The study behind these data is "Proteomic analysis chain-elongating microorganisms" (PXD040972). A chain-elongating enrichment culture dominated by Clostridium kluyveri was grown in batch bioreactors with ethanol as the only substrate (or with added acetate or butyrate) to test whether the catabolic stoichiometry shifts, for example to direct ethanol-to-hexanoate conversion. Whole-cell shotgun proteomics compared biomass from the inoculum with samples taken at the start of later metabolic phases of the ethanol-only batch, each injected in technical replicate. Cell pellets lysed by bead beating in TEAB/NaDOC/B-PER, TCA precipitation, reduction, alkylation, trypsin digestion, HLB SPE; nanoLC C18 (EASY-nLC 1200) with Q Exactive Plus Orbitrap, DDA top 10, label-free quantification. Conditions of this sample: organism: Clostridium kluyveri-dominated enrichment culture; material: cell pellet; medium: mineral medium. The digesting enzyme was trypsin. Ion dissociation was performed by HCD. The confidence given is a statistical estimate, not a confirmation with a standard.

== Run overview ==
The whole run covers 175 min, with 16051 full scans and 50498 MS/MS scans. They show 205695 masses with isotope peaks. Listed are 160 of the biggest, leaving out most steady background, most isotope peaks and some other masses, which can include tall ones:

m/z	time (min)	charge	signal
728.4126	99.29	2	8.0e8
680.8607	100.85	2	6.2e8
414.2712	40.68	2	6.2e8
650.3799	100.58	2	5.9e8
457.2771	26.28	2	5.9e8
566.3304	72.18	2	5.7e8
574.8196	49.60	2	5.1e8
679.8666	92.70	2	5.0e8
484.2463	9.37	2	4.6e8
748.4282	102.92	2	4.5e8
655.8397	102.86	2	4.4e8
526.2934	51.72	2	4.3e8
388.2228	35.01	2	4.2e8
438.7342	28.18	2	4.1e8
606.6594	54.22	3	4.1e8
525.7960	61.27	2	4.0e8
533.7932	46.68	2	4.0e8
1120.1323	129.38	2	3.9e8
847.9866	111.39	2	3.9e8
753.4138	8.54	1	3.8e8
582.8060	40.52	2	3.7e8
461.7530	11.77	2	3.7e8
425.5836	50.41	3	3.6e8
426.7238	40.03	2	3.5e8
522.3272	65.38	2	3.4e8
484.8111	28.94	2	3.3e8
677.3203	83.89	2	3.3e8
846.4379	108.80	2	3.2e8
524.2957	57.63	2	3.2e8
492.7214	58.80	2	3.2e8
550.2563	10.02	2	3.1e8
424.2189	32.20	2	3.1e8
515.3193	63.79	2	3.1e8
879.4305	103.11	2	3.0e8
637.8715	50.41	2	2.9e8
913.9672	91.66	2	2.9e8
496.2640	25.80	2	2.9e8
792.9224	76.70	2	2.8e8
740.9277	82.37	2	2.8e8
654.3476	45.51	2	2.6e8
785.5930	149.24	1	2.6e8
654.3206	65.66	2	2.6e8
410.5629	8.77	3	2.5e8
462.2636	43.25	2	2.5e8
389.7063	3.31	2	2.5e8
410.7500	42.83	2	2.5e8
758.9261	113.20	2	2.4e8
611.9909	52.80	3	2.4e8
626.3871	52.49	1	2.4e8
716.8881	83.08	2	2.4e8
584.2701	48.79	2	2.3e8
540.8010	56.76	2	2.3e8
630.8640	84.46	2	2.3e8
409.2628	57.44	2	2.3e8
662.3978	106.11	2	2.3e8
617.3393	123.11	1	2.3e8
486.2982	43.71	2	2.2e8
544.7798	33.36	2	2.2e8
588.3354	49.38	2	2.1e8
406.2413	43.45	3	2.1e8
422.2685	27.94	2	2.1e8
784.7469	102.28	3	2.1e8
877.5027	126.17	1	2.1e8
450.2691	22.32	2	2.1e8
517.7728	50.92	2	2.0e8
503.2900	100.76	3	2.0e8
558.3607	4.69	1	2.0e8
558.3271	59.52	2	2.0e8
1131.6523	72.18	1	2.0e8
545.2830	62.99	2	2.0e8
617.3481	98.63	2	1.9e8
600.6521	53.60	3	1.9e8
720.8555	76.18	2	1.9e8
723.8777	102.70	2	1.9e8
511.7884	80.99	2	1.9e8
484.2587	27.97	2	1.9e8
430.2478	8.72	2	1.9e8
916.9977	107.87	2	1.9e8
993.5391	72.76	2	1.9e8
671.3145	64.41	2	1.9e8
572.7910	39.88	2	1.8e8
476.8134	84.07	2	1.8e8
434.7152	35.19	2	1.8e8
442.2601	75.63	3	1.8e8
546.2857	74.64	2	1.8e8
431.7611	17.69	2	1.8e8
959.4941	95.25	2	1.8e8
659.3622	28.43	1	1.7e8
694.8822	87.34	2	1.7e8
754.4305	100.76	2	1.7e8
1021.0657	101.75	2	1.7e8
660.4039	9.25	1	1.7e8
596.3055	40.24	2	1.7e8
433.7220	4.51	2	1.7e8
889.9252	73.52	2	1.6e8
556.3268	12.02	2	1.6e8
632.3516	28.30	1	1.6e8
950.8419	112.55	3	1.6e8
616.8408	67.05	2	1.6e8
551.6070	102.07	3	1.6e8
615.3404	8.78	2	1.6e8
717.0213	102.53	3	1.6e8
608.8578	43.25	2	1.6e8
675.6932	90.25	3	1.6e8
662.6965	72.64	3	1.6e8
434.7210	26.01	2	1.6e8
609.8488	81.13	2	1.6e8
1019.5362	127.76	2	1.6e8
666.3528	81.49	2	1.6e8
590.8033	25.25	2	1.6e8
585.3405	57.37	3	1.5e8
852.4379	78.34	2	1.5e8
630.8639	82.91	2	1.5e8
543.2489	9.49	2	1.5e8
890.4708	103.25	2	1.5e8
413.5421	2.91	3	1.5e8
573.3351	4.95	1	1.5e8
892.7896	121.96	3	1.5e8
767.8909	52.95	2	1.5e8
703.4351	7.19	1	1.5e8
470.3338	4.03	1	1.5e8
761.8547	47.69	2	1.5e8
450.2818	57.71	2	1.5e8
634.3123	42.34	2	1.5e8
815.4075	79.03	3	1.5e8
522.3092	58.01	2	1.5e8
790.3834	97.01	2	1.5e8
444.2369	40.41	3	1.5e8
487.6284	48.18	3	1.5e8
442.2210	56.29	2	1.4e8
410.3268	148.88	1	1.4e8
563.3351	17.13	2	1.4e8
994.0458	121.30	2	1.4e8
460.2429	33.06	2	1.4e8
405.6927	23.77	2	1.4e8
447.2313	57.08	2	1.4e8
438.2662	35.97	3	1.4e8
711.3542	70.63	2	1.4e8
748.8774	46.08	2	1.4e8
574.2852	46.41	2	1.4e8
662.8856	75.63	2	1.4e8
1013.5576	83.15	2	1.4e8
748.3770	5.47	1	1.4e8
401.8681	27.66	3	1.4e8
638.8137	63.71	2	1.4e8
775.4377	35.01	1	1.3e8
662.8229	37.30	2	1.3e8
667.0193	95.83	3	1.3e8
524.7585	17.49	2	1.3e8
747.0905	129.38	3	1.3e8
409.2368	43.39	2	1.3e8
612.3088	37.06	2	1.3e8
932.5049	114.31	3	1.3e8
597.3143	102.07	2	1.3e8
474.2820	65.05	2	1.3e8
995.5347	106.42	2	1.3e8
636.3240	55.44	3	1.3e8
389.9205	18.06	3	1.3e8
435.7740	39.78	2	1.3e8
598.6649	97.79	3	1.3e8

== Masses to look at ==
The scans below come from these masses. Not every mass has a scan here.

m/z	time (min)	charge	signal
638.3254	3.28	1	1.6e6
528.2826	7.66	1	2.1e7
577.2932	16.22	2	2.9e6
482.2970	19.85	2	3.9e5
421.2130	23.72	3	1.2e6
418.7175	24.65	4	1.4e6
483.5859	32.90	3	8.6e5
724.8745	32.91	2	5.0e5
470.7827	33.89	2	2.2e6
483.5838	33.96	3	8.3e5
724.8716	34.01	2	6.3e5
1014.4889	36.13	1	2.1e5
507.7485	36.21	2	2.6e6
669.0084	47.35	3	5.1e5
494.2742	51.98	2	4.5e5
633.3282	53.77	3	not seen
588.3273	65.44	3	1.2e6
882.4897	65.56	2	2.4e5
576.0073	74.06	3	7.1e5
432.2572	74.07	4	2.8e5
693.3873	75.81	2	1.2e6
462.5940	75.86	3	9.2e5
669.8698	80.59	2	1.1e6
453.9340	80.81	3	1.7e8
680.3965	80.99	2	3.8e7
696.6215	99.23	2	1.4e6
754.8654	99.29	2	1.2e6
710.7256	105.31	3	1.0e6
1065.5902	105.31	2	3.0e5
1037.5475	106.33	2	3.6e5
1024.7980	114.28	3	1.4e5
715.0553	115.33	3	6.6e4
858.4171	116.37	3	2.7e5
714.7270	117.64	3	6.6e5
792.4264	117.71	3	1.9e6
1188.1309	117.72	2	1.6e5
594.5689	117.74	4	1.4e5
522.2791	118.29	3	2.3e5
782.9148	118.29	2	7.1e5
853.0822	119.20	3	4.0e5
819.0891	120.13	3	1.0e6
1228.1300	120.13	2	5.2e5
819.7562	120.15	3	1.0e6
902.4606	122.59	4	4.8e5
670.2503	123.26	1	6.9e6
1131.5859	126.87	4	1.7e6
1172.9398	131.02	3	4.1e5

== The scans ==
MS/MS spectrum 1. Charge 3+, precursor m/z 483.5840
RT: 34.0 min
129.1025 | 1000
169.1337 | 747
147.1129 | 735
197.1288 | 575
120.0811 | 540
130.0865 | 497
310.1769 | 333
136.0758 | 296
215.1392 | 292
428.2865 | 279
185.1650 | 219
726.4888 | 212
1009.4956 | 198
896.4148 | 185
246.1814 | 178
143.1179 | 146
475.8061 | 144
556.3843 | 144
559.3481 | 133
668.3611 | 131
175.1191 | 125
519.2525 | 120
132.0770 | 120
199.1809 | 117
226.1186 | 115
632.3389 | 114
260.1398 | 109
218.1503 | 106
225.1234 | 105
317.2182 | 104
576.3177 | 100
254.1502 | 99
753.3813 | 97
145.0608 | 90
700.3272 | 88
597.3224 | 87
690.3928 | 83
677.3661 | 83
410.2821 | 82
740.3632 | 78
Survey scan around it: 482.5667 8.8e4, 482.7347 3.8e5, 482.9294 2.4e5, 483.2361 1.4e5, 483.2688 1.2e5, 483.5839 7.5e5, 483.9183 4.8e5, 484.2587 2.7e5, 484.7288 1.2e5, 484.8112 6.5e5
Sequence: SGVPVINDNKDYK [90%]
Explained peaks: 129.1025: y1-H2O, 130.0865: y1-NH3, 136.0758: imm. Y, 145.0608: b2, 147.1129: y1, 226.1186: b3-H2O, 254.1502: int GVP, 310.1769: y2, 896.4148: y7, 1009.4956: y8

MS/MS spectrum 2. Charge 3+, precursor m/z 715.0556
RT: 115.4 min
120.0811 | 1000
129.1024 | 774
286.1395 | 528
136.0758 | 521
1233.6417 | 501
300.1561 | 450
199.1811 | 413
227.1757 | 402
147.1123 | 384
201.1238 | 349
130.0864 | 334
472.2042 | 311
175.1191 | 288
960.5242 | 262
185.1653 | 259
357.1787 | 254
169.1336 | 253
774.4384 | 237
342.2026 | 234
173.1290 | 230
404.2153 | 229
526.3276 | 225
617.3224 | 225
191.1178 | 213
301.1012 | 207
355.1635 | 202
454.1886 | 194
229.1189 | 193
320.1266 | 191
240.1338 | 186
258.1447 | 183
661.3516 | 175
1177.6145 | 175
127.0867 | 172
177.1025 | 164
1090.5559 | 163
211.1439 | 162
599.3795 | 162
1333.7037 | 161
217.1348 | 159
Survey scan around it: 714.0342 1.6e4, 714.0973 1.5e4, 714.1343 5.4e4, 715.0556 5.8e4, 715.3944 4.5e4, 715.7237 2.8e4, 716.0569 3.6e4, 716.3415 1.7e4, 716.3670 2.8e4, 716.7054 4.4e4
Sequence: DGIADIILVGSESVIKEN(+0.98)AAK [80%] / other [20%]
Explained peaks: 129.1024: y1-H2O, 130.0864: y1-NH3, 147.1123: y1, 201.1238: y2-NH3, 258.1447: a3, 286.1395: b3, 300.1561: int IAD, 342.2026: int DII, 357.1787: b4, 404.2153: y4, 454.1886: b5-H2O, 472.2042: b5, 617.3224: y12^2, 661.3516: y6, 774.4384: y7, 960.5242: y9, 1233.6417: y12

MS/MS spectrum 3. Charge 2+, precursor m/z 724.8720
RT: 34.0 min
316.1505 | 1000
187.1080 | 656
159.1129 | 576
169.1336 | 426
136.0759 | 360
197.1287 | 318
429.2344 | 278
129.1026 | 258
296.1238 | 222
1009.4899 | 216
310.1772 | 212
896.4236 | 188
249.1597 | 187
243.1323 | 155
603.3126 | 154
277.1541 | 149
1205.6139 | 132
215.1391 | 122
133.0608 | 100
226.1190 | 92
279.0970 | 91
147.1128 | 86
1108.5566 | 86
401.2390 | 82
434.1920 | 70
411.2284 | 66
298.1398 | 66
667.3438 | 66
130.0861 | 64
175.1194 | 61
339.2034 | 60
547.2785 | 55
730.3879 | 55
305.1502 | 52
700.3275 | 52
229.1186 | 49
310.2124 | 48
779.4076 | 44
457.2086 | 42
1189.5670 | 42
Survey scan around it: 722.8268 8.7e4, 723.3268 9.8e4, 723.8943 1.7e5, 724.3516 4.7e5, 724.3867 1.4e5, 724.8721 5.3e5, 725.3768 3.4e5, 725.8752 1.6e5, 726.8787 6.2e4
The same neutral mass as scan 1, at another charge and at about the same time. The peaks in common include that scan's y1, y2, y7 and y8.
Sequence: SGVPVINDNKDYK [99%]
Explained peaks: 129.1026: y1-H2O, 130.0861: y1-NH3, 136.0759: imm. Y, 147.1128: y1, 226.1190: b3-H2O, 310.1772: y2, 310.2124: int PVI, 603.3126: y10^2, 667.3438: y5, 896.4236: y7, 1009.4899: y8, 1108.5566: y9, 1205.6139: y10

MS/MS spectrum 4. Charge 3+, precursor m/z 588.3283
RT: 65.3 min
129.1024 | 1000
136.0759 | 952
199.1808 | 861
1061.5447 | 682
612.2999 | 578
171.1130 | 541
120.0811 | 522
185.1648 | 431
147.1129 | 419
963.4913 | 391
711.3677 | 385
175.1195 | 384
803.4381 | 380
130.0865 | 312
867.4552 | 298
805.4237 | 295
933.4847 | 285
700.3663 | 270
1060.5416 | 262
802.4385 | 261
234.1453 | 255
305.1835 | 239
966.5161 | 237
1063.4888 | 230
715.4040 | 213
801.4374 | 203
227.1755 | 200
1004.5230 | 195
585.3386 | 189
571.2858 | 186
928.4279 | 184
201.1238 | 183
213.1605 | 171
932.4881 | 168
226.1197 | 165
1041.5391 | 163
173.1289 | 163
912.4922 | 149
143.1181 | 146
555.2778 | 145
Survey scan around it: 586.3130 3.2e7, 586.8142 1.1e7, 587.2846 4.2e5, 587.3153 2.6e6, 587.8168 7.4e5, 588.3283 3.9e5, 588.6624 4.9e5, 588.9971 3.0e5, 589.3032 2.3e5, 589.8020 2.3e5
Sequence: LINNN(+0.98)KVVGVVGSYASK [30%] / LIN(+0.98)NNKVVGVVGSYASK [30%] / LINN(+0.98)NKVVGVVGSYASK [30%]
The fragments leave the site open.
Explained peaks (top candidate): 129.1024: y1-H2O, 130.0865: y1-NH3, 136.0759: imm. Y, 147.1129: y1, 199.1808: a2, 227.1755: b2, 234.1453: y2, 305.1835: y3, 555.2778: y5, 612.2999: y6, 711.3677: y7, 867.4552: y9

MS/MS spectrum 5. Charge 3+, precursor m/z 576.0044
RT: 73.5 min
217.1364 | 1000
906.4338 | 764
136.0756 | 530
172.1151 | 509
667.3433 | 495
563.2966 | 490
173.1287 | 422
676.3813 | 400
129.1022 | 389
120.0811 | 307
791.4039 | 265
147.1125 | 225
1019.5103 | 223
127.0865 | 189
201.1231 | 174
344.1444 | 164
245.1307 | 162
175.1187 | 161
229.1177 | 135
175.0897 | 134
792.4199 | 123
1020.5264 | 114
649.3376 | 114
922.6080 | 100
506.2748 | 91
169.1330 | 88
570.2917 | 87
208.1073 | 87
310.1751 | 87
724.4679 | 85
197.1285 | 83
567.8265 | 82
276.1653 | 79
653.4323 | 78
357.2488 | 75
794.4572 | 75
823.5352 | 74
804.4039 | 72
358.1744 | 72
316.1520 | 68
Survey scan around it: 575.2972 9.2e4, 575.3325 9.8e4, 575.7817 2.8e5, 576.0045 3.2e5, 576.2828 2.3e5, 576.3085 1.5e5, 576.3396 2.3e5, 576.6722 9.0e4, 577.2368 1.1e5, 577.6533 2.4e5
Sequence: KGLIQIAVVHPPYYK [99%]
Explained peaks: 129.1022: y1-H2O, 136.0756: imm. Y, 147.1125: y1, 310.1751: y2, 358.1744: int PPY, 570.2917: y4, 653.4323: b6, 667.3433: y5, 724.4679: b7, 804.4039: y6, 823.5352: b8, 922.6080: b9

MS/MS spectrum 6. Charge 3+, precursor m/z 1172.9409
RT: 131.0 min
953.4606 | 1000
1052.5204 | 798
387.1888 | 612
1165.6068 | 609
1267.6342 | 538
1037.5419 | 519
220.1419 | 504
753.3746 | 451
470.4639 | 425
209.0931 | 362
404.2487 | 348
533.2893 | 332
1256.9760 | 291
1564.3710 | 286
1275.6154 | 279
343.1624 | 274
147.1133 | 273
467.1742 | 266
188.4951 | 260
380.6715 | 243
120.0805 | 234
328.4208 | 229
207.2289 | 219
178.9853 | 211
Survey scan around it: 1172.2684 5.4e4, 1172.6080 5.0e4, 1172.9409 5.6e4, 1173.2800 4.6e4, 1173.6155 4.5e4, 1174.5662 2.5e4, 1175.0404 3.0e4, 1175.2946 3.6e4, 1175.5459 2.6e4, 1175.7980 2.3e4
Sequence: IQVEHTVTEMVTGIDLVQDQILVAEGYELGSK with an M+2 precursor [85%] / other [15%]
Explained peaks: 147.1133: y1, 343.1624: int VQD, 387.1888: int TGID, 404.2487: y4, 533.2893: y5, 753.3746: y7, 953.4606: y9, 1052.5204: y10, 1165.6068: y11, 1267.6342: b11

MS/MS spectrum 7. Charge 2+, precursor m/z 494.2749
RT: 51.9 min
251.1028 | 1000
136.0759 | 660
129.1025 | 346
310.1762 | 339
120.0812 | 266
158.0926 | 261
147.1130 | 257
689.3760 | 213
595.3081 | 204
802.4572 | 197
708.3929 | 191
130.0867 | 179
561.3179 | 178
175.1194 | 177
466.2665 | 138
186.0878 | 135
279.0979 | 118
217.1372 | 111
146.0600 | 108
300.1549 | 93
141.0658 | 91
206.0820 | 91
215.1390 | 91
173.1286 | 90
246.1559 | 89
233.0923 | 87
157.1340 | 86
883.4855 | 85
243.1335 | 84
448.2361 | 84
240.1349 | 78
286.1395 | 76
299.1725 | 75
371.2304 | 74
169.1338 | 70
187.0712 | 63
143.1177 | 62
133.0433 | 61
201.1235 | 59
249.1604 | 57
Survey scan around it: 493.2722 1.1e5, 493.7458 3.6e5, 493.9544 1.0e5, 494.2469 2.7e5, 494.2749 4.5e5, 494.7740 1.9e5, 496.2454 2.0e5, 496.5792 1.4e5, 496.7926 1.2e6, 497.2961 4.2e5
Sequence: NALQLC(+57.02)IR [99%]
Explained peaks: 133.0433: imm. C(cam), 158.0926: a2, 175.1194: y1, 186.0878: b2, 299.1725: b3, 448.2361: y3, 561.3179: y4, 689.3760: y5, 802.4572: y6

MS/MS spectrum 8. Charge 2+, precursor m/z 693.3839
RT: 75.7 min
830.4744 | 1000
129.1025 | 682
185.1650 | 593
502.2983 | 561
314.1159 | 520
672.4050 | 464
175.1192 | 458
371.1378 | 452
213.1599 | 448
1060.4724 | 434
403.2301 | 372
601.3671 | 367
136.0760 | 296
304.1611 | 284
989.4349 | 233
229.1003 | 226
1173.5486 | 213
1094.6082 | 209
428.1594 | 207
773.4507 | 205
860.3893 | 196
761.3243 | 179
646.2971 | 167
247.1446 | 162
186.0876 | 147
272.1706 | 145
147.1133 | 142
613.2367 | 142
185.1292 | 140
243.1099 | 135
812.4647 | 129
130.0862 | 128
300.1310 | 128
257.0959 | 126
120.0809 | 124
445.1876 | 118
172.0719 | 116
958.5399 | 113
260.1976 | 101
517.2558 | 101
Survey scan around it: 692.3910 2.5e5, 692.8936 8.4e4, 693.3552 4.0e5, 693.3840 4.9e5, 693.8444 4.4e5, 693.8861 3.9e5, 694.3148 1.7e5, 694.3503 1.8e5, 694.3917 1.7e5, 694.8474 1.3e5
Sequence: KYYTTIENLIK [90%]
Explained peaks: 129.1025: y1-H2O, 130.0862: y1-NH3, 136.0760: imm. Y, 147.1133: y1, 260.1976: y2, 1094.6082: y9

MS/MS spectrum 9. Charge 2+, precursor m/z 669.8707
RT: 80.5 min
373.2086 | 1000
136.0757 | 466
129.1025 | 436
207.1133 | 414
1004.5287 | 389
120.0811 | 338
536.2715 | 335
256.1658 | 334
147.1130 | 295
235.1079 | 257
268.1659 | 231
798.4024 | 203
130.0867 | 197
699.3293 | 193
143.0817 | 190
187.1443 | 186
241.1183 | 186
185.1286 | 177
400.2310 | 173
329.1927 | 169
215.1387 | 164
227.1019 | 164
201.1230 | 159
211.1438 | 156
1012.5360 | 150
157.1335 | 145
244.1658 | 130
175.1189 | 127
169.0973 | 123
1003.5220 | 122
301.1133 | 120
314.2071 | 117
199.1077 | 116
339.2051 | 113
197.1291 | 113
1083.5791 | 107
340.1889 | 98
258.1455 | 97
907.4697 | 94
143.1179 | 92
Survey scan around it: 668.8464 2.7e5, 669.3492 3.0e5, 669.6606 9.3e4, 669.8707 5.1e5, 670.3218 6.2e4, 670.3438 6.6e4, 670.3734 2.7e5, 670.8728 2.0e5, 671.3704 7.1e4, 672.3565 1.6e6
Sequence: AALATLVYYPEK [99%]
Explained peaks: 129.1025: y1-H2O, 130.0867: y1-NH3, 136.0757: imm. Y, 143.0817: b2, 147.1130: y1, 157.1335: int AL-CO, 185.1286: int AL, 187.1443: int TL-CO, 197.1291: int TL-H2O, 199.1077: int PE-CO, 215.1387: int TL, 227.1019: int PE, 256.1658: b3, 258.1455: y2-H2O, 314.2071: int TLV, 373.2086: y3, 536.2715: y4, 699.3293: y5, 798.4024: y6, 1012.5360: y8, 1083.5791: y9

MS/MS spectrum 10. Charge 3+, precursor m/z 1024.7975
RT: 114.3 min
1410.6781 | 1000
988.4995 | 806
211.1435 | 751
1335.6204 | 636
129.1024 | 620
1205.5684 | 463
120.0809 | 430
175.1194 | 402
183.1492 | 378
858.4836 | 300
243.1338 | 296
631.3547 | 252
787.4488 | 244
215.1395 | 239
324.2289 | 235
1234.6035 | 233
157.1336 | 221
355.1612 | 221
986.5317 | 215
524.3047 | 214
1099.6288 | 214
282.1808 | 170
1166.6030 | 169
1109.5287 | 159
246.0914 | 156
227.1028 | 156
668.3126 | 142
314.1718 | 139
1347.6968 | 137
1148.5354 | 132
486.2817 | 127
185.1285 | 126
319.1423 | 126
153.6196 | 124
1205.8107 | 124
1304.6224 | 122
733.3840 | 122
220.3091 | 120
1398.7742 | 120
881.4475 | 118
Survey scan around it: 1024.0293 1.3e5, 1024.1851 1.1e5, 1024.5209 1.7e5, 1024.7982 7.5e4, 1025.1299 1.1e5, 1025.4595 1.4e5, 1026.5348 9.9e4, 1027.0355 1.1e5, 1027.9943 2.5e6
Sequence: MNPANAQKLMN(+0.98)FGMGC(+57.02)VGC(+57.02)PSAQSETLR with an M+2 precursor [30%] / MNPAN(+0.98)AQKLMNFGMGC(+57.02)VGC(+57.02)PSAQSETLR with an M+2 precursor [30%] / MNPANAQKLMNFGMGC(+57.02)VGC(+57.02)PSAQSETLR with an M+3 precursor [20%] / MNPANAQ(+0.98)KLMNFGMGC(+57.02)VGC(+57.02)PSAQSETLR with an M+2 precursor [5%] / other [15%]
The extra dalton could be deamidation or an isotope peak.
Explained peaks (top candidate): 120.0809: imm. F, 175.1194: y1, 246.0914: b2, 733.3840: y6, 988.4995: y9, 1148.5354: y10, 1205.5684: y11, 1304.6224: y12

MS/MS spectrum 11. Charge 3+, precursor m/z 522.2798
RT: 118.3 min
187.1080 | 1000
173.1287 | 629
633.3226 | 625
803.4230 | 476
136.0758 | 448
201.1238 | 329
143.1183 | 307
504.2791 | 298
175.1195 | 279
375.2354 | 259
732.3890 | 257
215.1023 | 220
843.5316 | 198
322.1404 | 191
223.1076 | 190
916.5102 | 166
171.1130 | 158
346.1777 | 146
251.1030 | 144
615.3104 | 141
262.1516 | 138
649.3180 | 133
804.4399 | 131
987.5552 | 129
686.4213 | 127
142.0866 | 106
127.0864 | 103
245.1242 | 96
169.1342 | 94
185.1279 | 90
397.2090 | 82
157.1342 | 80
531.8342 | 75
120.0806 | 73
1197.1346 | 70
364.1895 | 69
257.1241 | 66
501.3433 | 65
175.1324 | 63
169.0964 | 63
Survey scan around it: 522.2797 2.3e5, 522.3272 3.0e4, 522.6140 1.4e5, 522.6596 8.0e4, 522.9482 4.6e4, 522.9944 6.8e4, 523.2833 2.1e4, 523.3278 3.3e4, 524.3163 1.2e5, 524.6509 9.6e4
Sequence: DVLSYAIAVEELSR [99%]
Explained peaks: 136.0758: imm. Y, 143.1183: int AV-CO, 157.1342: int AI-CO, 171.1130: int AV, 173.1287: int LS-CO, 175.1195: y1, 185.1279: int AI, 187.1080: a2, 201.1238: int LS, 215.1023: b2, 223.1076: int SY-CO, 245.1242: y2-NH3, 251.1030: int SY, 262.1516: y2, 322.1404: int SYA, 346.1777: int LSY-H2O, 364.1895: int LSY, 375.2354: y3, 397.2090: b4-H2O, 504.2791: y4, 615.3104: y5-H2O, 633.3226: y5, 649.3180: b6, 732.3890: y6, 803.4230: y7, 916.5102: y8, 987.5552: y9

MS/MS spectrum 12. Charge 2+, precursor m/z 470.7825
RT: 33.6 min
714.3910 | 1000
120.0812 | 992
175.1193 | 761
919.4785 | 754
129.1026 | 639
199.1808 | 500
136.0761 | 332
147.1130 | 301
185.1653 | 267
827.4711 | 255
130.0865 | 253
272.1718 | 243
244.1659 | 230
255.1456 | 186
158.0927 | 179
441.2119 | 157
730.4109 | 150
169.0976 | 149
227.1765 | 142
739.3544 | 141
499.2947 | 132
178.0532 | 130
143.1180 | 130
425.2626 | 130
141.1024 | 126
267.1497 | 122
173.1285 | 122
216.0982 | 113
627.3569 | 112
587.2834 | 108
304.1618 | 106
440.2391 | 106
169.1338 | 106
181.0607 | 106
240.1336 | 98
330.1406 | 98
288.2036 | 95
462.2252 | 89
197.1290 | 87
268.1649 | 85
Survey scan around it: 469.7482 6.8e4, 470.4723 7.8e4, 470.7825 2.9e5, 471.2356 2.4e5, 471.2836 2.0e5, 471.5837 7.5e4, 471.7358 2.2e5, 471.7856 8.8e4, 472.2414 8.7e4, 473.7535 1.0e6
Sequence: IISQNIPR [99%]
Explained peaks: 158.0927: y1-NH3, 175.1193: y1, 199.1808: a2, 227.1765: b2, 255.1456: y2-NH3, 272.1718: y2, 330.1406: int SQN, 499.2947: y4, 627.3569: y5, 714.3910: y6, 827.4711: y7

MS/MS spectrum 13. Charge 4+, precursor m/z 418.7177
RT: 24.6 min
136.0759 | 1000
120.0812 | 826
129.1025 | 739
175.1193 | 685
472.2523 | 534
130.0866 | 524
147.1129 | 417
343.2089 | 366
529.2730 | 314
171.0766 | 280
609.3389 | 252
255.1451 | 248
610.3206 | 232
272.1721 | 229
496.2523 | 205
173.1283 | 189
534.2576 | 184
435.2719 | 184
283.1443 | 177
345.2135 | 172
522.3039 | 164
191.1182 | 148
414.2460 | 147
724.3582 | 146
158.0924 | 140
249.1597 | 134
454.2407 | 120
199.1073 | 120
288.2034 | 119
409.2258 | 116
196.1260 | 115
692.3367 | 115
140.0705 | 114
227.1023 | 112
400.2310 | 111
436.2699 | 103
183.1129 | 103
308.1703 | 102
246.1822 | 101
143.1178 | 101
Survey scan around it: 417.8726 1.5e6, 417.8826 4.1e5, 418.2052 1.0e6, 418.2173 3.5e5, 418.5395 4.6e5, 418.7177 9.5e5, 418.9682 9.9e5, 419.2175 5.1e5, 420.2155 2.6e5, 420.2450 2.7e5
Sequence: KGIHPEYYHDSVVK [80%] / other [20%]
Explained peaks: 129.1025: y1-H2O, 130.0866: y1-NH3, 136.0759: imm. Y, 147.1129: y1, 173.1283: y3^2, 246.1822: y2, 283.1443: y7^3, 308.1703: int GIH, 436.2699: b4, 496.2523: y12^3

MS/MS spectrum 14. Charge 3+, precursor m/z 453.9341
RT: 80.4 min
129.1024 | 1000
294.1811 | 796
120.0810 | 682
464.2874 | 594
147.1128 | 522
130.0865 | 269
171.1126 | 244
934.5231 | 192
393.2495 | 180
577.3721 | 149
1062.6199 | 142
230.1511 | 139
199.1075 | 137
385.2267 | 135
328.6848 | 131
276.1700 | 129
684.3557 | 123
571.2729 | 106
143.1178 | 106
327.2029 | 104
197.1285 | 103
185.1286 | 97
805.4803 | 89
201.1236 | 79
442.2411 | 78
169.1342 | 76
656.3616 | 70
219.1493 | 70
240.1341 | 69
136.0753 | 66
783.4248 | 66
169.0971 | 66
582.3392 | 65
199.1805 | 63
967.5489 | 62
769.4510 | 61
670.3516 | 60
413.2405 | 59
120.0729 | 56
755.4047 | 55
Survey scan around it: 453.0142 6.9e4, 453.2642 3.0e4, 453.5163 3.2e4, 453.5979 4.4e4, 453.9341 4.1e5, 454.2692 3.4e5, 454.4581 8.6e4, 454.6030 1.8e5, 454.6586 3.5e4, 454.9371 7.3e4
Sequence: VPTKEDLIAVFK [99%]
Explained peaks: 120.0810: imm. F, 129.1024: y1-H2O, 130.0865: y1-NH3, 143.1178: int AV-CO, 147.1128: y1, 169.1342: a2, 171.1126: int AV, 185.1286: int IA, 197.1285: b2, 199.1075: int PT, 230.1511: int TK, 276.1700: y2-H2O, 294.1811: y2, 327.2029: int PTK, 393.2495: y3, 413.2405: int DLIA, 464.2874: y4, 571.2729: int PTKED, 577.3721: y5, 582.3392: y10^2, 684.3557: int PTKEDL, 783.4248: b7, 805.4803: y7, 934.5231: y8, 967.5489: b9, 1062.6199: y9

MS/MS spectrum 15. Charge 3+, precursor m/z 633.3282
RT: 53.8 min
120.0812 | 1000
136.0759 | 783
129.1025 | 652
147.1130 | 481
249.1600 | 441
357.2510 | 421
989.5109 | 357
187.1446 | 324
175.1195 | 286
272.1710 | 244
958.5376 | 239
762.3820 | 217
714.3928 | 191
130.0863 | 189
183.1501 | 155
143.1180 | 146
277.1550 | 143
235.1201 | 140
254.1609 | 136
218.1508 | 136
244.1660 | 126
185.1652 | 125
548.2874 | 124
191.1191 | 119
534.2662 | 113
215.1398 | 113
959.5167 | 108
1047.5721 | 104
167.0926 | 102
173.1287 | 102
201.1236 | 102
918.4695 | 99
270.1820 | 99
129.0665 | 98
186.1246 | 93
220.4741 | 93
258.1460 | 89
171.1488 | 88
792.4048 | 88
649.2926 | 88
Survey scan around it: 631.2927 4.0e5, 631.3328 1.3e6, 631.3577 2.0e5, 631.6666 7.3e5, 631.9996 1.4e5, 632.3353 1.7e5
Sequence: no peptide assigned

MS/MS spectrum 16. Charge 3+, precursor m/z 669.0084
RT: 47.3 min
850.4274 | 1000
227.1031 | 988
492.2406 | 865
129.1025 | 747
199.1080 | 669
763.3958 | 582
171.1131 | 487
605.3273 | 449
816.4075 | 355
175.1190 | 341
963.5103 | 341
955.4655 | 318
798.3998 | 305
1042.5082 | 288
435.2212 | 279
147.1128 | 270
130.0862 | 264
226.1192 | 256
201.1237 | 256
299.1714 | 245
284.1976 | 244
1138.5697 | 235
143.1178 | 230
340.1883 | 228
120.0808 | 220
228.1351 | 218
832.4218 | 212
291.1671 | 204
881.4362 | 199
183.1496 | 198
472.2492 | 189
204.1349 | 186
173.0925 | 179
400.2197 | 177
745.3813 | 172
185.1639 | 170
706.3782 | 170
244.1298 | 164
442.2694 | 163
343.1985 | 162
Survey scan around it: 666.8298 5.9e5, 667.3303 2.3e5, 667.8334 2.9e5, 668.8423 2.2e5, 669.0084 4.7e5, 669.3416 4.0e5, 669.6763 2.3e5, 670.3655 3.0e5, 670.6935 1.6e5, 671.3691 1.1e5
Sequence: IDKADTATPEISGTLGGSSGK [99%]
Explained peaks: 129.1025: y1-H2O, 130.0862: y1-NH3, 143.1178: int LG-CO, 147.1128: y1, 171.1131: int LG, 173.0925: int TA, 199.1080: int TP, 201.1237: a2, 204.1349: y2, 227.1031: int PE, 228.1351: int LGG, 244.1298: int DK, 291.1671: y3, 340.1883: b3-NH3, 435.2212: y5, 492.2406: y6, 605.3273: y7, 706.3782: y8, 745.3813: y9-H2O, 763.3958: y9, 798.3998: b8-H2O, 816.4075: b8, 832.4218: y10-H2O, 850.4274: y10, 963.5103: y11, 1042.5082: b10, 1138.5697: b11-NH3

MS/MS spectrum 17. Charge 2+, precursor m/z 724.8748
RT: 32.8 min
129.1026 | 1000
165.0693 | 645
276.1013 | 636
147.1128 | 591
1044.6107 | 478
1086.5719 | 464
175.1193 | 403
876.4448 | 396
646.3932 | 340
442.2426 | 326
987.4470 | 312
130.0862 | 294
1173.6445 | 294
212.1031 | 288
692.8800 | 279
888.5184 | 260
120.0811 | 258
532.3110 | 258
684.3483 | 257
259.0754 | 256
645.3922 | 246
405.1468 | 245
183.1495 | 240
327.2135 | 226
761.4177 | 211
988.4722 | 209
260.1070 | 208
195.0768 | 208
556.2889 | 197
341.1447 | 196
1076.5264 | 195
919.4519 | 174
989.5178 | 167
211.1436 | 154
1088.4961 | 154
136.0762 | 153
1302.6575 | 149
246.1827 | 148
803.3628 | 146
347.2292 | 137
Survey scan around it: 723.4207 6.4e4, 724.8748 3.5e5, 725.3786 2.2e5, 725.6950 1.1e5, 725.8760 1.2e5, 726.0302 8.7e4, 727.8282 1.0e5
Sequence: M(+15.99)QEGVDKLANTVK [99%]
Explained peaks: 129.1026: y1-H2O, 130.0862: y1-NH3, 147.1128: y1, 212.1031: b2-CH4SO, 246.1827: y2, 259.0754: b2-NH3, 276.1013: b2, 341.1447: b3-CH4SO, 347.2292: y3, 405.1468: b3, 532.3110: y5, 645.3922: y6, 692.8800: prec-CH4SO^2, 888.5184: y8, 988.4722: b9, 1044.6107: y10, 1173.6445: y11, 1302.6575: b12
Further peaks fit a co-eluting peptide: RAVDNQTSDTPIDDKETIR/3 at m/z 725.36, with 175.1193: y1, 327.2135: b3, 442.2426: b4, 556.2889: b5, 646.3932: y5, 684.3483: b6, 761.4177: y6, 876.4448: y7, 987.4470: b9, 1088.4961: b10

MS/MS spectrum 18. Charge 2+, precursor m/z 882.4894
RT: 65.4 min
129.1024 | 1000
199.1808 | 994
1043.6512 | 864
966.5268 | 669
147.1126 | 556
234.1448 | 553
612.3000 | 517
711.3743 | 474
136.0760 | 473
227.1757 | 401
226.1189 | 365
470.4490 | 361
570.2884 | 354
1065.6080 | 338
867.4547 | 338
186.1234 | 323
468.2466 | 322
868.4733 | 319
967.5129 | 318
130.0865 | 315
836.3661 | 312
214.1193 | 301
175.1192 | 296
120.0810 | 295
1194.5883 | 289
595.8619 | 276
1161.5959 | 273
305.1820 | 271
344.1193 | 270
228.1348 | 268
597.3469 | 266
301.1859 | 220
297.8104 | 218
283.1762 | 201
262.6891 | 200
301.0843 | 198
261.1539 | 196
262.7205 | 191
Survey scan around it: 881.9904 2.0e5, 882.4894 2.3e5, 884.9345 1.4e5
Sequence: LINNN(+0.98)KVVGVVGSYASK with an M+1 precursor [55%] / LINN(+0.98)NKVVGVVGSYASK with an M+1 precursor [20%] / LIN(+0.98)NNKVVGVVGSYASK with an M+1 precursor [20%]
Explained peaks (top candidate): 129.1024: y1-H2O, 130.0865: y1-NH3, 136.0760: imm. Y, 147.1126: y1, 199.1808: a2, 227.1757: b2, 228.1348: int IN, 234.1448: y2, 305.1820: y3, 344.1193: int NNN(+0.98), 468.2466: y4, 570.2884: b5, 597.3469: y12^2, 612.3000: y6, 711.3743: y7, 867.4547: y9, 966.5268: y10

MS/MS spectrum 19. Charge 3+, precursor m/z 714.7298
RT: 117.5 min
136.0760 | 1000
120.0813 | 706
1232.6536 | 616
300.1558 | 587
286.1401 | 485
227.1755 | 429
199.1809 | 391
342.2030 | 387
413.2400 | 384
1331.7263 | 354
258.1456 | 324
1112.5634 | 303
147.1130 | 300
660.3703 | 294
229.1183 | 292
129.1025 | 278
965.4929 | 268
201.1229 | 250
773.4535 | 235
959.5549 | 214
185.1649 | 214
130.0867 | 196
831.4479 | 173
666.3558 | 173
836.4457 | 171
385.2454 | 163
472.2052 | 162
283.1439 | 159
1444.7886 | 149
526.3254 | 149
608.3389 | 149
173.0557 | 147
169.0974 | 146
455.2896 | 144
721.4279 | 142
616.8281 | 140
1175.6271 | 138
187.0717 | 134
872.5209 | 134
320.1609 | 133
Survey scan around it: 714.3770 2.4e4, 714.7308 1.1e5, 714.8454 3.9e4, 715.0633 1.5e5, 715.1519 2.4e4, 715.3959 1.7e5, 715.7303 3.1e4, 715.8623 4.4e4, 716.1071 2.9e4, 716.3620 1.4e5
Sequence: DGIADIILVGSESVIKENAAK [99%]
Explained peaks: 129.1025: y1-H2O, 130.0867: y1-NH3, 147.1130: y1, 173.0557: b2, 201.1229: y2-NH3, 258.1456: a3, 286.1401: b3, 300.1558: int IAD, 342.2030: int DII, 413.2400: int IADI, 455.2896: int DIIL, 472.2052: b5, 616.8281: y12^2, 660.3703: y6, 666.3558: y13^2, 773.4535: y7, 872.5209: y8, 959.5549: y9, 1175.6271: y11, 1232.6536: y12, 1331.7263: y13

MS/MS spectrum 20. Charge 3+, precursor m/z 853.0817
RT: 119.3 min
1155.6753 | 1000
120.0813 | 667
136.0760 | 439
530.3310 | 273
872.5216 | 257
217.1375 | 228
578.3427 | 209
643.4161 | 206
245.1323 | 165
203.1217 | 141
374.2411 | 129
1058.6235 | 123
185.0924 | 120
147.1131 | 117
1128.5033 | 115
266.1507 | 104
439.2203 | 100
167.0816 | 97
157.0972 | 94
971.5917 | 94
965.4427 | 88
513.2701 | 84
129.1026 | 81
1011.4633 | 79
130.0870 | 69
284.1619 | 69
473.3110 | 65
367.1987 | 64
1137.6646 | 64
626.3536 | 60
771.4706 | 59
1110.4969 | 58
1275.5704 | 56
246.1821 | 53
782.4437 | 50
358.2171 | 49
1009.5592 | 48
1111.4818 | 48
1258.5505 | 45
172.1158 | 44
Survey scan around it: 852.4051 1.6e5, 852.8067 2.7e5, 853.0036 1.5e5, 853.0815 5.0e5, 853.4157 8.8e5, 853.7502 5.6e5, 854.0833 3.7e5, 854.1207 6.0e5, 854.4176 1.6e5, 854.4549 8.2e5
Sequence: MVGDLAIFMVQNNLDENTIYEK [60%] / other [40%]
Explained peaks: 120.0813: imm. F, 129.1026: y1-H2O, 130.0870: y1-NH3, 136.0760: imm. Y, 147.1131: y1, 203.1217: a2, 439.2203: y3, 1011.4633: y8

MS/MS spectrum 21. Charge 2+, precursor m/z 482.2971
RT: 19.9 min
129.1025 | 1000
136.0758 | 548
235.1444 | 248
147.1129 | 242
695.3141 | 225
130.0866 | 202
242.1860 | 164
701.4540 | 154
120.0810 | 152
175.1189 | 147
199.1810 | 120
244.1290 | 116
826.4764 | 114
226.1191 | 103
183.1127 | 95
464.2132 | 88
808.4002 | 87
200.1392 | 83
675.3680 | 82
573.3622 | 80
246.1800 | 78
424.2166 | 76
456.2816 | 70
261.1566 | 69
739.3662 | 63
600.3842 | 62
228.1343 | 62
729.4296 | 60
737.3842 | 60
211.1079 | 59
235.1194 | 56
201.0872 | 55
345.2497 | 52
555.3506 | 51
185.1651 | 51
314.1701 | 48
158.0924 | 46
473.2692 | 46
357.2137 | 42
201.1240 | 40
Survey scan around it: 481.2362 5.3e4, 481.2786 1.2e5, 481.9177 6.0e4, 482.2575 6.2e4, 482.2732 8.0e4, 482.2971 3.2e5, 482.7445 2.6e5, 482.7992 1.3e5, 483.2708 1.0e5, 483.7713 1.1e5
Sequence: YVKDIVVK [99%]
Explained peaks: 129.1025: y1-H2O, 130.0866: y1-NH3, 136.0758: imm. Y, 147.1129: y1, 235.1444: a2, 246.1800: y2, 345.2497: y3, 357.2137: int KDI, 456.2816: int VKDI, 555.3506: y5-H2O, 573.3622: y5, 701.4540: y6

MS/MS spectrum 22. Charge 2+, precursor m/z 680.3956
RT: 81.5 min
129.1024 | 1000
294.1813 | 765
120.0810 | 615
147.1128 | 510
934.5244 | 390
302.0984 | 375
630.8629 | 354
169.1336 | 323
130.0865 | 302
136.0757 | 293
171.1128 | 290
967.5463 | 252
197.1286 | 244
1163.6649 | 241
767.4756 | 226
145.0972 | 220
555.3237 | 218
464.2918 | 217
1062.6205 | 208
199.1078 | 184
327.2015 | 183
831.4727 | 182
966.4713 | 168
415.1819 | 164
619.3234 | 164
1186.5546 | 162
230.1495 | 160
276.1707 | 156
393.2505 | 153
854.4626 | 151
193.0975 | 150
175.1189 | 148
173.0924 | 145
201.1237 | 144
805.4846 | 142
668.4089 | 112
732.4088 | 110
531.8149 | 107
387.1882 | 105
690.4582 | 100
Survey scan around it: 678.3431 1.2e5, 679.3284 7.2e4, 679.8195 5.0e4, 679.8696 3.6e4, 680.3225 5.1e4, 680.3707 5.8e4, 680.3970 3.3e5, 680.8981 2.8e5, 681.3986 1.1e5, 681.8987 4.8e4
The same neutral mass as scan 14, at another charge. Recurring here: that scan's b9, y1, y2, y3, y4, y7, y8 and y9.
Sequence: VPTKEDLIAVFK [99%]
Explained peaks: 120.0810: imm. F, 129.1024: y1-H2O, 130.0865: y1-NH3, 147.1128: y1, 169.1336: a2, 171.1128: int AV, 197.1286: b2, 199.1078: int PT, 230.1495: int TK, 276.1707: y2-H2O, 294.1813: y2, 327.2015: int PTK, 393.2505: y3, 464.2918: y4, 531.8149: y9^2, 630.8629: y11^2, 690.4582: y6, 805.4846: y7, 934.5244: y8, 967.5463: b9, 1062.6205: y9, 1163.6649: y10

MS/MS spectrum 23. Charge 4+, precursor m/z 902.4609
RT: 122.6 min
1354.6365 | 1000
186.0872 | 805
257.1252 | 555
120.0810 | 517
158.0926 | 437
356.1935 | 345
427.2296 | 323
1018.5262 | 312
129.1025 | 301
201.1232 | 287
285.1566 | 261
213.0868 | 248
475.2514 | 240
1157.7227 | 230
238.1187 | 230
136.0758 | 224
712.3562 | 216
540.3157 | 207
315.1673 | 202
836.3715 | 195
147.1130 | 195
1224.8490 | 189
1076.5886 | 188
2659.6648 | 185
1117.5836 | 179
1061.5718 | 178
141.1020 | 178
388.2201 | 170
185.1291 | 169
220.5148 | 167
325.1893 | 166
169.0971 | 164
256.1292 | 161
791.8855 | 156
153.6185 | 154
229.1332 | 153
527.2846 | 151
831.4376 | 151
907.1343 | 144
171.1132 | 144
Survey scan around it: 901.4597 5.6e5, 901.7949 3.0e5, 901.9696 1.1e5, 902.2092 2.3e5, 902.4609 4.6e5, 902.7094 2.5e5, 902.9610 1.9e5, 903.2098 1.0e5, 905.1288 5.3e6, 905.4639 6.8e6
Sequence: NAAVAILPASILASSGIC(+57.02)SIDNIPDIEDVHC(+57.02)IEK with an M+1 precursor [55%] / NAAVAILPASILASSGIC(+57.02)SIDN(+0.98)IPDIEDVHC(+57.02)IEK [5%] / other [40%]
The extra dalton could be deamidation or an isotope peak.
Explained peaks (top candidate): 129.1025: y1-H2O, 147.1130: y1, 158.0926: a2, 186.0872: b2, 229.1332: a3, 238.1187: int PAS-H2O, 256.1292: int PAS, 257.1252: b3, 325.1893: int NIP, 356.1935: b4, 427.2296: b5, 540.3157: b6, 1354.6365: y11

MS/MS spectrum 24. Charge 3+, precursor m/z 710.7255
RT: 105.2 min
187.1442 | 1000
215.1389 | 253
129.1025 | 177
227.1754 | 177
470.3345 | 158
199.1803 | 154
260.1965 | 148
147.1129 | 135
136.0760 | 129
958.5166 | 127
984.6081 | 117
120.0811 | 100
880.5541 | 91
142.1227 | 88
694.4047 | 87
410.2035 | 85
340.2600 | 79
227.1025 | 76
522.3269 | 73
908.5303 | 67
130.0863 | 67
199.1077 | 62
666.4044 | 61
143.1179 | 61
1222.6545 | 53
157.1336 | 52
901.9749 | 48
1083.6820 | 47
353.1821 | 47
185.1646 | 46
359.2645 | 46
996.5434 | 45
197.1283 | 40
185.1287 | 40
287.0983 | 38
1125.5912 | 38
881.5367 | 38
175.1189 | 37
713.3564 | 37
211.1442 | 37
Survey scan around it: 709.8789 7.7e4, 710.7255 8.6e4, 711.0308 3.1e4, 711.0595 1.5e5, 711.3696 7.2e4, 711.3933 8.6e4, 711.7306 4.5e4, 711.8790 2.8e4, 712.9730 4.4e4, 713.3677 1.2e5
Sequence: TIIGGRPGGVPEMTLEYVLK [90%]
Explained peaks: 129.1025: y1-H2O, 130.0863: y1-NH3, 136.0760: imm. Y, 147.1129: y1, 187.1442: a2, 197.1283: b2-H2O, 199.1077: int PE-CO, 199.1803: int II-CO, 215.1389: b2, 227.1025: int PE, 227.1754: int II, 260.1965: y2, 359.2645: y3, 522.3269: y4, 901.9749: y17^2, 908.5303: b10, 958.5166: y18^2, 996.5434: y8, 1125.5912: y9

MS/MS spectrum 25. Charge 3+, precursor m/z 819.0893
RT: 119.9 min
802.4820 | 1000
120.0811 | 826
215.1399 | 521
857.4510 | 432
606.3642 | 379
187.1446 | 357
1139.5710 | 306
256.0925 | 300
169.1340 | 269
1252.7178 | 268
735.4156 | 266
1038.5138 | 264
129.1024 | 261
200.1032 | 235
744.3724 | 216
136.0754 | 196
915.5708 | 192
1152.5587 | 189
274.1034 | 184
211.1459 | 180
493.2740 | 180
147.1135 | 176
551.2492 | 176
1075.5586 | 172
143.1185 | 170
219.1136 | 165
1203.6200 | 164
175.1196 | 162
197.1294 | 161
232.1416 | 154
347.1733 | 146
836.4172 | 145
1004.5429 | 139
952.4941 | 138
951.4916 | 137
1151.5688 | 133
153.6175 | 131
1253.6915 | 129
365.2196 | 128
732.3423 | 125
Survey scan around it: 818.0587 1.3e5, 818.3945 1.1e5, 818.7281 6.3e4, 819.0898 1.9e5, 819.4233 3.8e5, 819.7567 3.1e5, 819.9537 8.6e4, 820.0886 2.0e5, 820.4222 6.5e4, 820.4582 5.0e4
Sequence: REDFPVIFAQLTSTDGSFLVGR [90%]
Explained peaks: 120.0811: imm. F, 175.1196: y1, 232.1416: y2, 256.0925: int TDG-H2O, 274.1034: int TDG, 347.1733: int FAQ, 735.4156: y7, 744.3724: b6, 857.4510: b7, 951.4916: y9, 952.4941: y9+i, 1038.5138: y10, 1075.5586: b9, 1139.5710: y11, 1203.6200: b10

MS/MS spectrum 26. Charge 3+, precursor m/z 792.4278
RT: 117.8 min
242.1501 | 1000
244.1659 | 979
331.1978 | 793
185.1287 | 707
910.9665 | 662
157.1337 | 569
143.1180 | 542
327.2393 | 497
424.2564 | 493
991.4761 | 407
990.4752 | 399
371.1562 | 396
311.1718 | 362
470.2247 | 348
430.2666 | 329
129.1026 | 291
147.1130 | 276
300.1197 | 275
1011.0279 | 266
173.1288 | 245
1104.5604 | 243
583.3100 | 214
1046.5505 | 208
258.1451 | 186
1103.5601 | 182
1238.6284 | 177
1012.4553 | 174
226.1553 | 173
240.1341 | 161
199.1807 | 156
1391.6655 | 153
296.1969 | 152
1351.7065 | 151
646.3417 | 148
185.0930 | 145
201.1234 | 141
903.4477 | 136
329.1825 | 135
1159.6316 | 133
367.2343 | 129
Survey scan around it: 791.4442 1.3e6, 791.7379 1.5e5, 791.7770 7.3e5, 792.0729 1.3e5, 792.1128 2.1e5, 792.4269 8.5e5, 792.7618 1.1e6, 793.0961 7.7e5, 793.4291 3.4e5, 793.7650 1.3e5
Sequence: LAGISIPSDAVILLSEQTDVSPK plus a sodium ion in place of a proton (+21.982 Da), site not determined [90%]
Explained peaks: 129.1026: y1-H2O, 147.1130: y1, 157.1337: a2, 173.1288: int IS-CO, 185.0930: int PS, 185.1287: b2, 201.1234: int IS, 226.1553: y2-H2O, 240.1341: int GIS-H2O, 242.1501: b3, 244.1659: y2, 258.1451: int GIS, 329.1825: int AGIS, 331.1978: y3, 424.2564: b5-H2O, 430.2666: y4, 646.3417: y6, 903.4477: y8, 910.9665: y17^2, 990.4752: y9, 991.4761: y9+i, 1011.0279: y19^2, 1046.5505: b11, 1103.5601: y10, 1104.5604: y10+i, 1159.6316: b12

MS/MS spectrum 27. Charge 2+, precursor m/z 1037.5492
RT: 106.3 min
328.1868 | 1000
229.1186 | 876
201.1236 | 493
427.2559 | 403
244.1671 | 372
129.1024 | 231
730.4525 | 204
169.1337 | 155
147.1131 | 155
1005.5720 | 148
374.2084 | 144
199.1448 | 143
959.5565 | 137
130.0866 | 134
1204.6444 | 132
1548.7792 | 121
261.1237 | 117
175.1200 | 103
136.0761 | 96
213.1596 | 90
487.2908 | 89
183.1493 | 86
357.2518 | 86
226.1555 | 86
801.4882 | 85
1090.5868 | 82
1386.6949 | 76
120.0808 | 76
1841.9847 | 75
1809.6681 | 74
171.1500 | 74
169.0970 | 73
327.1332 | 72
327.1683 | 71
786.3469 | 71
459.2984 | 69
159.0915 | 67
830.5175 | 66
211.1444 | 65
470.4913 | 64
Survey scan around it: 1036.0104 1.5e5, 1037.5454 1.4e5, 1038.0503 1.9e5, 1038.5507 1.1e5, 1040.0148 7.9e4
Sequence: DIVVVGGTENMSAAPYLLPK [99%]
Explained peaks: 129.1024: y1-H2O, 130.0866: y1-NH3, 136.0761: imm. Y, 147.1131: y1, 169.0970: int AP, 171.1500: int VV-CO, 183.1493: int LP-CO, 199.1448: int VV, 201.1236: a2, 211.1444: int LP, 213.1596: int IV, 226.1555: y2-H2O, 229.1186: b2, 244.1671: y2, 261.1237: int PY, 327.1683: int SAAP, 328.1868: b3, 357.2518: y3, 374.2084: int PYL, 427.2559: b4, 487.2908: int PYLL, 730.4525: y6, 801.4882: y7, 959.5565: y9, 1090.5868: y10, 1204.6444: y11, 1548.7792: y15

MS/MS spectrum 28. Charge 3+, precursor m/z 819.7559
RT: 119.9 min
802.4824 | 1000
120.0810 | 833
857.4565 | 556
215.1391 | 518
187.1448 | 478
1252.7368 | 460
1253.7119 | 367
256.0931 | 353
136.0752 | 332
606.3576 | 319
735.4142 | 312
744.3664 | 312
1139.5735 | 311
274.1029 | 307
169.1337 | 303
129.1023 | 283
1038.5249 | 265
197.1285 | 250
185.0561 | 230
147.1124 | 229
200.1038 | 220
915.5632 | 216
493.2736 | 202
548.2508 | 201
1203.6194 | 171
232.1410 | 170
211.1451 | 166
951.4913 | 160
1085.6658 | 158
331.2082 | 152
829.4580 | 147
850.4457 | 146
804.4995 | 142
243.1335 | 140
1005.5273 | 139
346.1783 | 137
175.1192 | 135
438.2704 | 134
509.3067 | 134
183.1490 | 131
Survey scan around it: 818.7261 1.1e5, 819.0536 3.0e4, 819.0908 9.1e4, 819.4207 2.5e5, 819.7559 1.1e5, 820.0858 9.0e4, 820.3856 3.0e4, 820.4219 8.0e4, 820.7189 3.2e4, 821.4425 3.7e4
Sequence: REDFPVIFAQLTSTDGSFLVGR with an M+2 precursor [95%]
Explained peaks: 120.0810: imm. F, 175.1192: y1, 232.1410: y2, 256.0931: int TDG-H2O, 274.1029: int TDG, 331.2082: y3, 548.2508: b4, 735.4142: y7, 744.3664: b6, 829.4580: a7, 850.4457: y8, 857.4565: b7, 951.4913: y9, 1038.5249: y10, 1139.5735: y11, 1203.6194: b10

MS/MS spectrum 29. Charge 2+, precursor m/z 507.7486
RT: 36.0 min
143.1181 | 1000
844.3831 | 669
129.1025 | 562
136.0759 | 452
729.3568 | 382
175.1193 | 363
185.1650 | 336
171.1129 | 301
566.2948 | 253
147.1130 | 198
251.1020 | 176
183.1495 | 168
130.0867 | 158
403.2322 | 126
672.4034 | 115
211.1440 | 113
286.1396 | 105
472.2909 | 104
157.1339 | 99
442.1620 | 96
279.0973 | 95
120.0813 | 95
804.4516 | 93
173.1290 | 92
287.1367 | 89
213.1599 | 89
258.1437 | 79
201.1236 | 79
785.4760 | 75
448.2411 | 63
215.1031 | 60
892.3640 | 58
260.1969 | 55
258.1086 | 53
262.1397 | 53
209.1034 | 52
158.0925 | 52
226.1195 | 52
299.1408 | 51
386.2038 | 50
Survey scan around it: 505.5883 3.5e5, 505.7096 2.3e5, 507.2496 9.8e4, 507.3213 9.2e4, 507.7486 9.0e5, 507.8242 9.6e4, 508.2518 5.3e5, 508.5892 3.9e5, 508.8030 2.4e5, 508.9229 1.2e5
Sequence: AVDYYVER [99%]
Explained peaks: 136.0759: imm. Y, 143.1181: a2, 158.0925: y1-NH3, 171.1129: b2, 175.1193: y1, 215.1031: int VD, 251.1020: int DY-CO, 258.1437: a3, 279.0973: int DY, 286.1396: b3, 287.1367: y2-NH3, 386.2038: y3-NH3, 403.2322: y3, 442.1620: int DYY, 566.2948: y4, 729.3568: y5, 844.3831: y6

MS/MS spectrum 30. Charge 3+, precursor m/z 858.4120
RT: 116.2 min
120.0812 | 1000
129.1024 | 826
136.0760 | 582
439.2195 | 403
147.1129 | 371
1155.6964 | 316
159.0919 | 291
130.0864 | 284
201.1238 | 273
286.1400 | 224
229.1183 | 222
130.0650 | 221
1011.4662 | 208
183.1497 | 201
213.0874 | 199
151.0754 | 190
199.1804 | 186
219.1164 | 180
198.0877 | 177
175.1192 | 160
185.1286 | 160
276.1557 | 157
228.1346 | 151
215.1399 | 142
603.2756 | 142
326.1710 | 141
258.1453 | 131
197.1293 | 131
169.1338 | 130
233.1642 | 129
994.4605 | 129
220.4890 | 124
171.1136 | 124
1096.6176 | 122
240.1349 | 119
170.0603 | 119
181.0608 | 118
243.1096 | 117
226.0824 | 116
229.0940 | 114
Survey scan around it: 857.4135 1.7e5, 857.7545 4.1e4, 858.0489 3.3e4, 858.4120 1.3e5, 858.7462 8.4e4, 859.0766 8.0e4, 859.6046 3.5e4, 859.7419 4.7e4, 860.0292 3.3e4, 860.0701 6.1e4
Sequence: M(+15.99)VGDLAIFMVQNNLDENTIYEK [45%] / MVGDLAIFM(+15.99)VQNNLDENTIYEK [40%]
The fragments leave the site open.
Explained peaks (top candidate): 120.0812: imm. F, 129.1024: y1-H2O, 130.0864: y1-NH3, 136.0760: imm. Y, 147.1129: y1, 219.1164: a2, 240.1349: b3-CH4SO, 258.1453: y2-H2O, 276.1557: y2, 286.1400: int GDL, 439.2195: y3, 603.2756: b6, 1011.4662: y8

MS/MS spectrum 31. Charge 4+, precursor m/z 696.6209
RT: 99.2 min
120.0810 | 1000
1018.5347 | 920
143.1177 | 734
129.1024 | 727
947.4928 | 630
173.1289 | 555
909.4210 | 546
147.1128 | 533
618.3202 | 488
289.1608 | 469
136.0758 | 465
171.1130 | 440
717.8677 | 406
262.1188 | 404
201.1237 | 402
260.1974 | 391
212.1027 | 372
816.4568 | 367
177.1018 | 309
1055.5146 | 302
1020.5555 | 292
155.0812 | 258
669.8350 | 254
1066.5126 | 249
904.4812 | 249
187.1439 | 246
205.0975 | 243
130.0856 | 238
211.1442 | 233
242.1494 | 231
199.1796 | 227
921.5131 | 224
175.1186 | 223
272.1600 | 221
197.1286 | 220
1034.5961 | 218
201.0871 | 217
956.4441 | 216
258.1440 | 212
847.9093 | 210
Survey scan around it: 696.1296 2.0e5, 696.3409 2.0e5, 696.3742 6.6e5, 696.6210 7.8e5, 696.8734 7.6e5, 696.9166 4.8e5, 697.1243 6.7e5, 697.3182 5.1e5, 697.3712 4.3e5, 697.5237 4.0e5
Sequence: SGLALAHGITLLNSPGTIDEGYRGEIK with an M+1 precursor [45%] / SGLALAHGITLLN(+0.98)SPGTIDEGYRGEIK [45%]
The extra dalton could be deamidation or an isotope peak.
Explained peaks (top candidate): 129.1024: y1-H2O, 130.0856: y1-NH3, 136.0758: imm. Y, 147.1128: y1, 258.1440: b3, 260.1974: y2, 717.8677: y13^2, 921.5131: b10, 1034.5961: b11, 1066.5126: y9

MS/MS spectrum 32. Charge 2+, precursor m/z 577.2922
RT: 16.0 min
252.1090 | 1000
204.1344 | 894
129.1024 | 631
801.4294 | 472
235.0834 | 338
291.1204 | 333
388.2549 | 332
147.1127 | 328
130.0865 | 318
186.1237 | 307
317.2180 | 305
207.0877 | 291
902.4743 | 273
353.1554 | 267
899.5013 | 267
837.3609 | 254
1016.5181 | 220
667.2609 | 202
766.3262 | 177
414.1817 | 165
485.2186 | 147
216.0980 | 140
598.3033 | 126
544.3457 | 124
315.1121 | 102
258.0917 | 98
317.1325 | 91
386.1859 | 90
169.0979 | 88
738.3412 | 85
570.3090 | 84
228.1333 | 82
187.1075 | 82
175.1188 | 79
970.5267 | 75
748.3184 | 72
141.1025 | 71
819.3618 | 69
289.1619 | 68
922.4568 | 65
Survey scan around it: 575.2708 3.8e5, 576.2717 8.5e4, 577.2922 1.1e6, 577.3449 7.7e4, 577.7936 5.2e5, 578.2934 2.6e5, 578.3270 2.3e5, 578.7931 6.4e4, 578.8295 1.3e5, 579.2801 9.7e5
Sequence: HNTPC(+57.02)GVALGK [99%]
Explained peaks: 129.1024: y1-H2O, 130.0865: y1-NH3, 147.1127: y1, 186.1237: y2-H2O, 187.1075: y2-NH3, 204.1344: y2, 216.0980: int NT, 228.1333: int GVA, 235.0834: b2-NH3, 252.1090: b2, 258.0917: int PC(+57.02), 315.1121: int PC(+57.02)G, 317.2180: y3, 353.1554: b3, 388.2549: y4, 414.1817: int PC(+57.02)GV, 485.2186: int PC(+57.02)GVA, 544.3457: y6, 598.3033: int PC(+57.02)GVAL, 667.2609: b6, 748.3184: b7-H2O, 766.3262: b7, 801.4294: y8, 819.3618: b8-H2O, 837.3609: b8, 902.4743: y9, 1016.5181: y10

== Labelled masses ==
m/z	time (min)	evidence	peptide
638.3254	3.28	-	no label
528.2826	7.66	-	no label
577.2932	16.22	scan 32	HNTPC(+57.02)GVALGK
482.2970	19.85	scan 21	YVKDIVVK
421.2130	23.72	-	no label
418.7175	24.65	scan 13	KGIHPEYYHDSVVK (uncertain)
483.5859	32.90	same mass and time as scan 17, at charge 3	M(+15.99)QEGVDKLANTVK
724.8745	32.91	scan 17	M(+15.99)QEGVDKLANTVK
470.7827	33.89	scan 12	IISQNIPR
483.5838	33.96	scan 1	SGVPVINDNKDYK
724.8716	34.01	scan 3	SGVPVINDNKDYK
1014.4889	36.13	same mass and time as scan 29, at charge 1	AVDYYVER
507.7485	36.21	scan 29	AVDYYVER
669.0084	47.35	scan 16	IDKADTATPEISGTLGGSSGK
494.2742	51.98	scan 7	NALQLC(+57.02)IR
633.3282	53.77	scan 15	no label
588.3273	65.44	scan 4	LINNN(+0.98)KVVGVVGSYASK (site uncertain)
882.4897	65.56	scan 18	LINNN(+0.98)KVVGVVGSYASK with an M+1 precursor (uncertain)
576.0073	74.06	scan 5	KGLIQIAVVHPPYYK
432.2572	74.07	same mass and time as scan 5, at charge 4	KGLIQIAVVHPPYYK
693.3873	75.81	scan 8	KYYTTIENLIK
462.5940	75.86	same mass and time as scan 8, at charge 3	KYYTTIENLIK
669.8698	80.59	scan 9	AALATLVYYPEK
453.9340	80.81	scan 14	VPTKEDLIAVFK
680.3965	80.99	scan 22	VPTKEDLIAVFK
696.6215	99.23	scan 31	SGLALAHGITLLNSPGTIDEGYRGEIK with an M+1 precursor (uncertain)
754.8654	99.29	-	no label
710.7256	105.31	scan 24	TIIGGRPGGVPEMTLEYVLK
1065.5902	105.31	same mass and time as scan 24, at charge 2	TIIGGRPGGVPEMTLEYVLK
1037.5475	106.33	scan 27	DIVVVGGTENMSAAPYLLPK
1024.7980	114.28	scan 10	MNPANAQKLMN(+0.98)FGMGC(+57.02)VGC(+57.02)PSAQSETLR with an M+2 precursor (uncertain)
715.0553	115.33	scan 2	DGIADIILVGSESVIKEN(+0.98)AAK (uncertain)
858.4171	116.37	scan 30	M(+15.99)VGDLAIFMVQNNLDENTIYEK (site uncertain)
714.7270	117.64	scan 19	DGIADIILVGSESVIKENAAK
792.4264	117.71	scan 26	LAGISIPSDAVILLSEQTDVSPK + a sodium ion in place of a proton (+21.982 Da) (site open)
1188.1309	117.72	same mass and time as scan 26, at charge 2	LAGISIPSDAVILLSEQTDVSPK with a sodium ion in place of a proton (+21.982 Da) (unlocalised)
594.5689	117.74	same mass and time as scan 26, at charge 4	LAGISIPSDAVILLSEQTDVSPK with a sodium ion in place of a proton (+21.982 Da); the site is not settled
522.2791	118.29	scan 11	DVLSYAIAVEELSR
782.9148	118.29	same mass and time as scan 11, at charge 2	DVLSYAIAVEELSR
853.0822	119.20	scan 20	MVGDLAIFMVQNNLDENTIYEK (uncertain)
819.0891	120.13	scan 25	REDFPVIFAQLTSTDGSFLVGR
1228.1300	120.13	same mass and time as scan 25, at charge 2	REDFPVIFAQLTSTDGSFLVGR
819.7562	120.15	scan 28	REDFPVIFAQLTSTDGSFLVGR with an M+2 precursor
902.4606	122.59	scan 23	NAAVAILPASILASSGIC(+57.02)SIDNIPDIEDVHC(+57.02)IEK with an M+1 precursor (uncertain)
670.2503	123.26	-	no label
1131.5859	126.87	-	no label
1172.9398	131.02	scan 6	IQVEHTVTEMVTGIDLVQDQILVAEGYELGSK with an M+2 precursor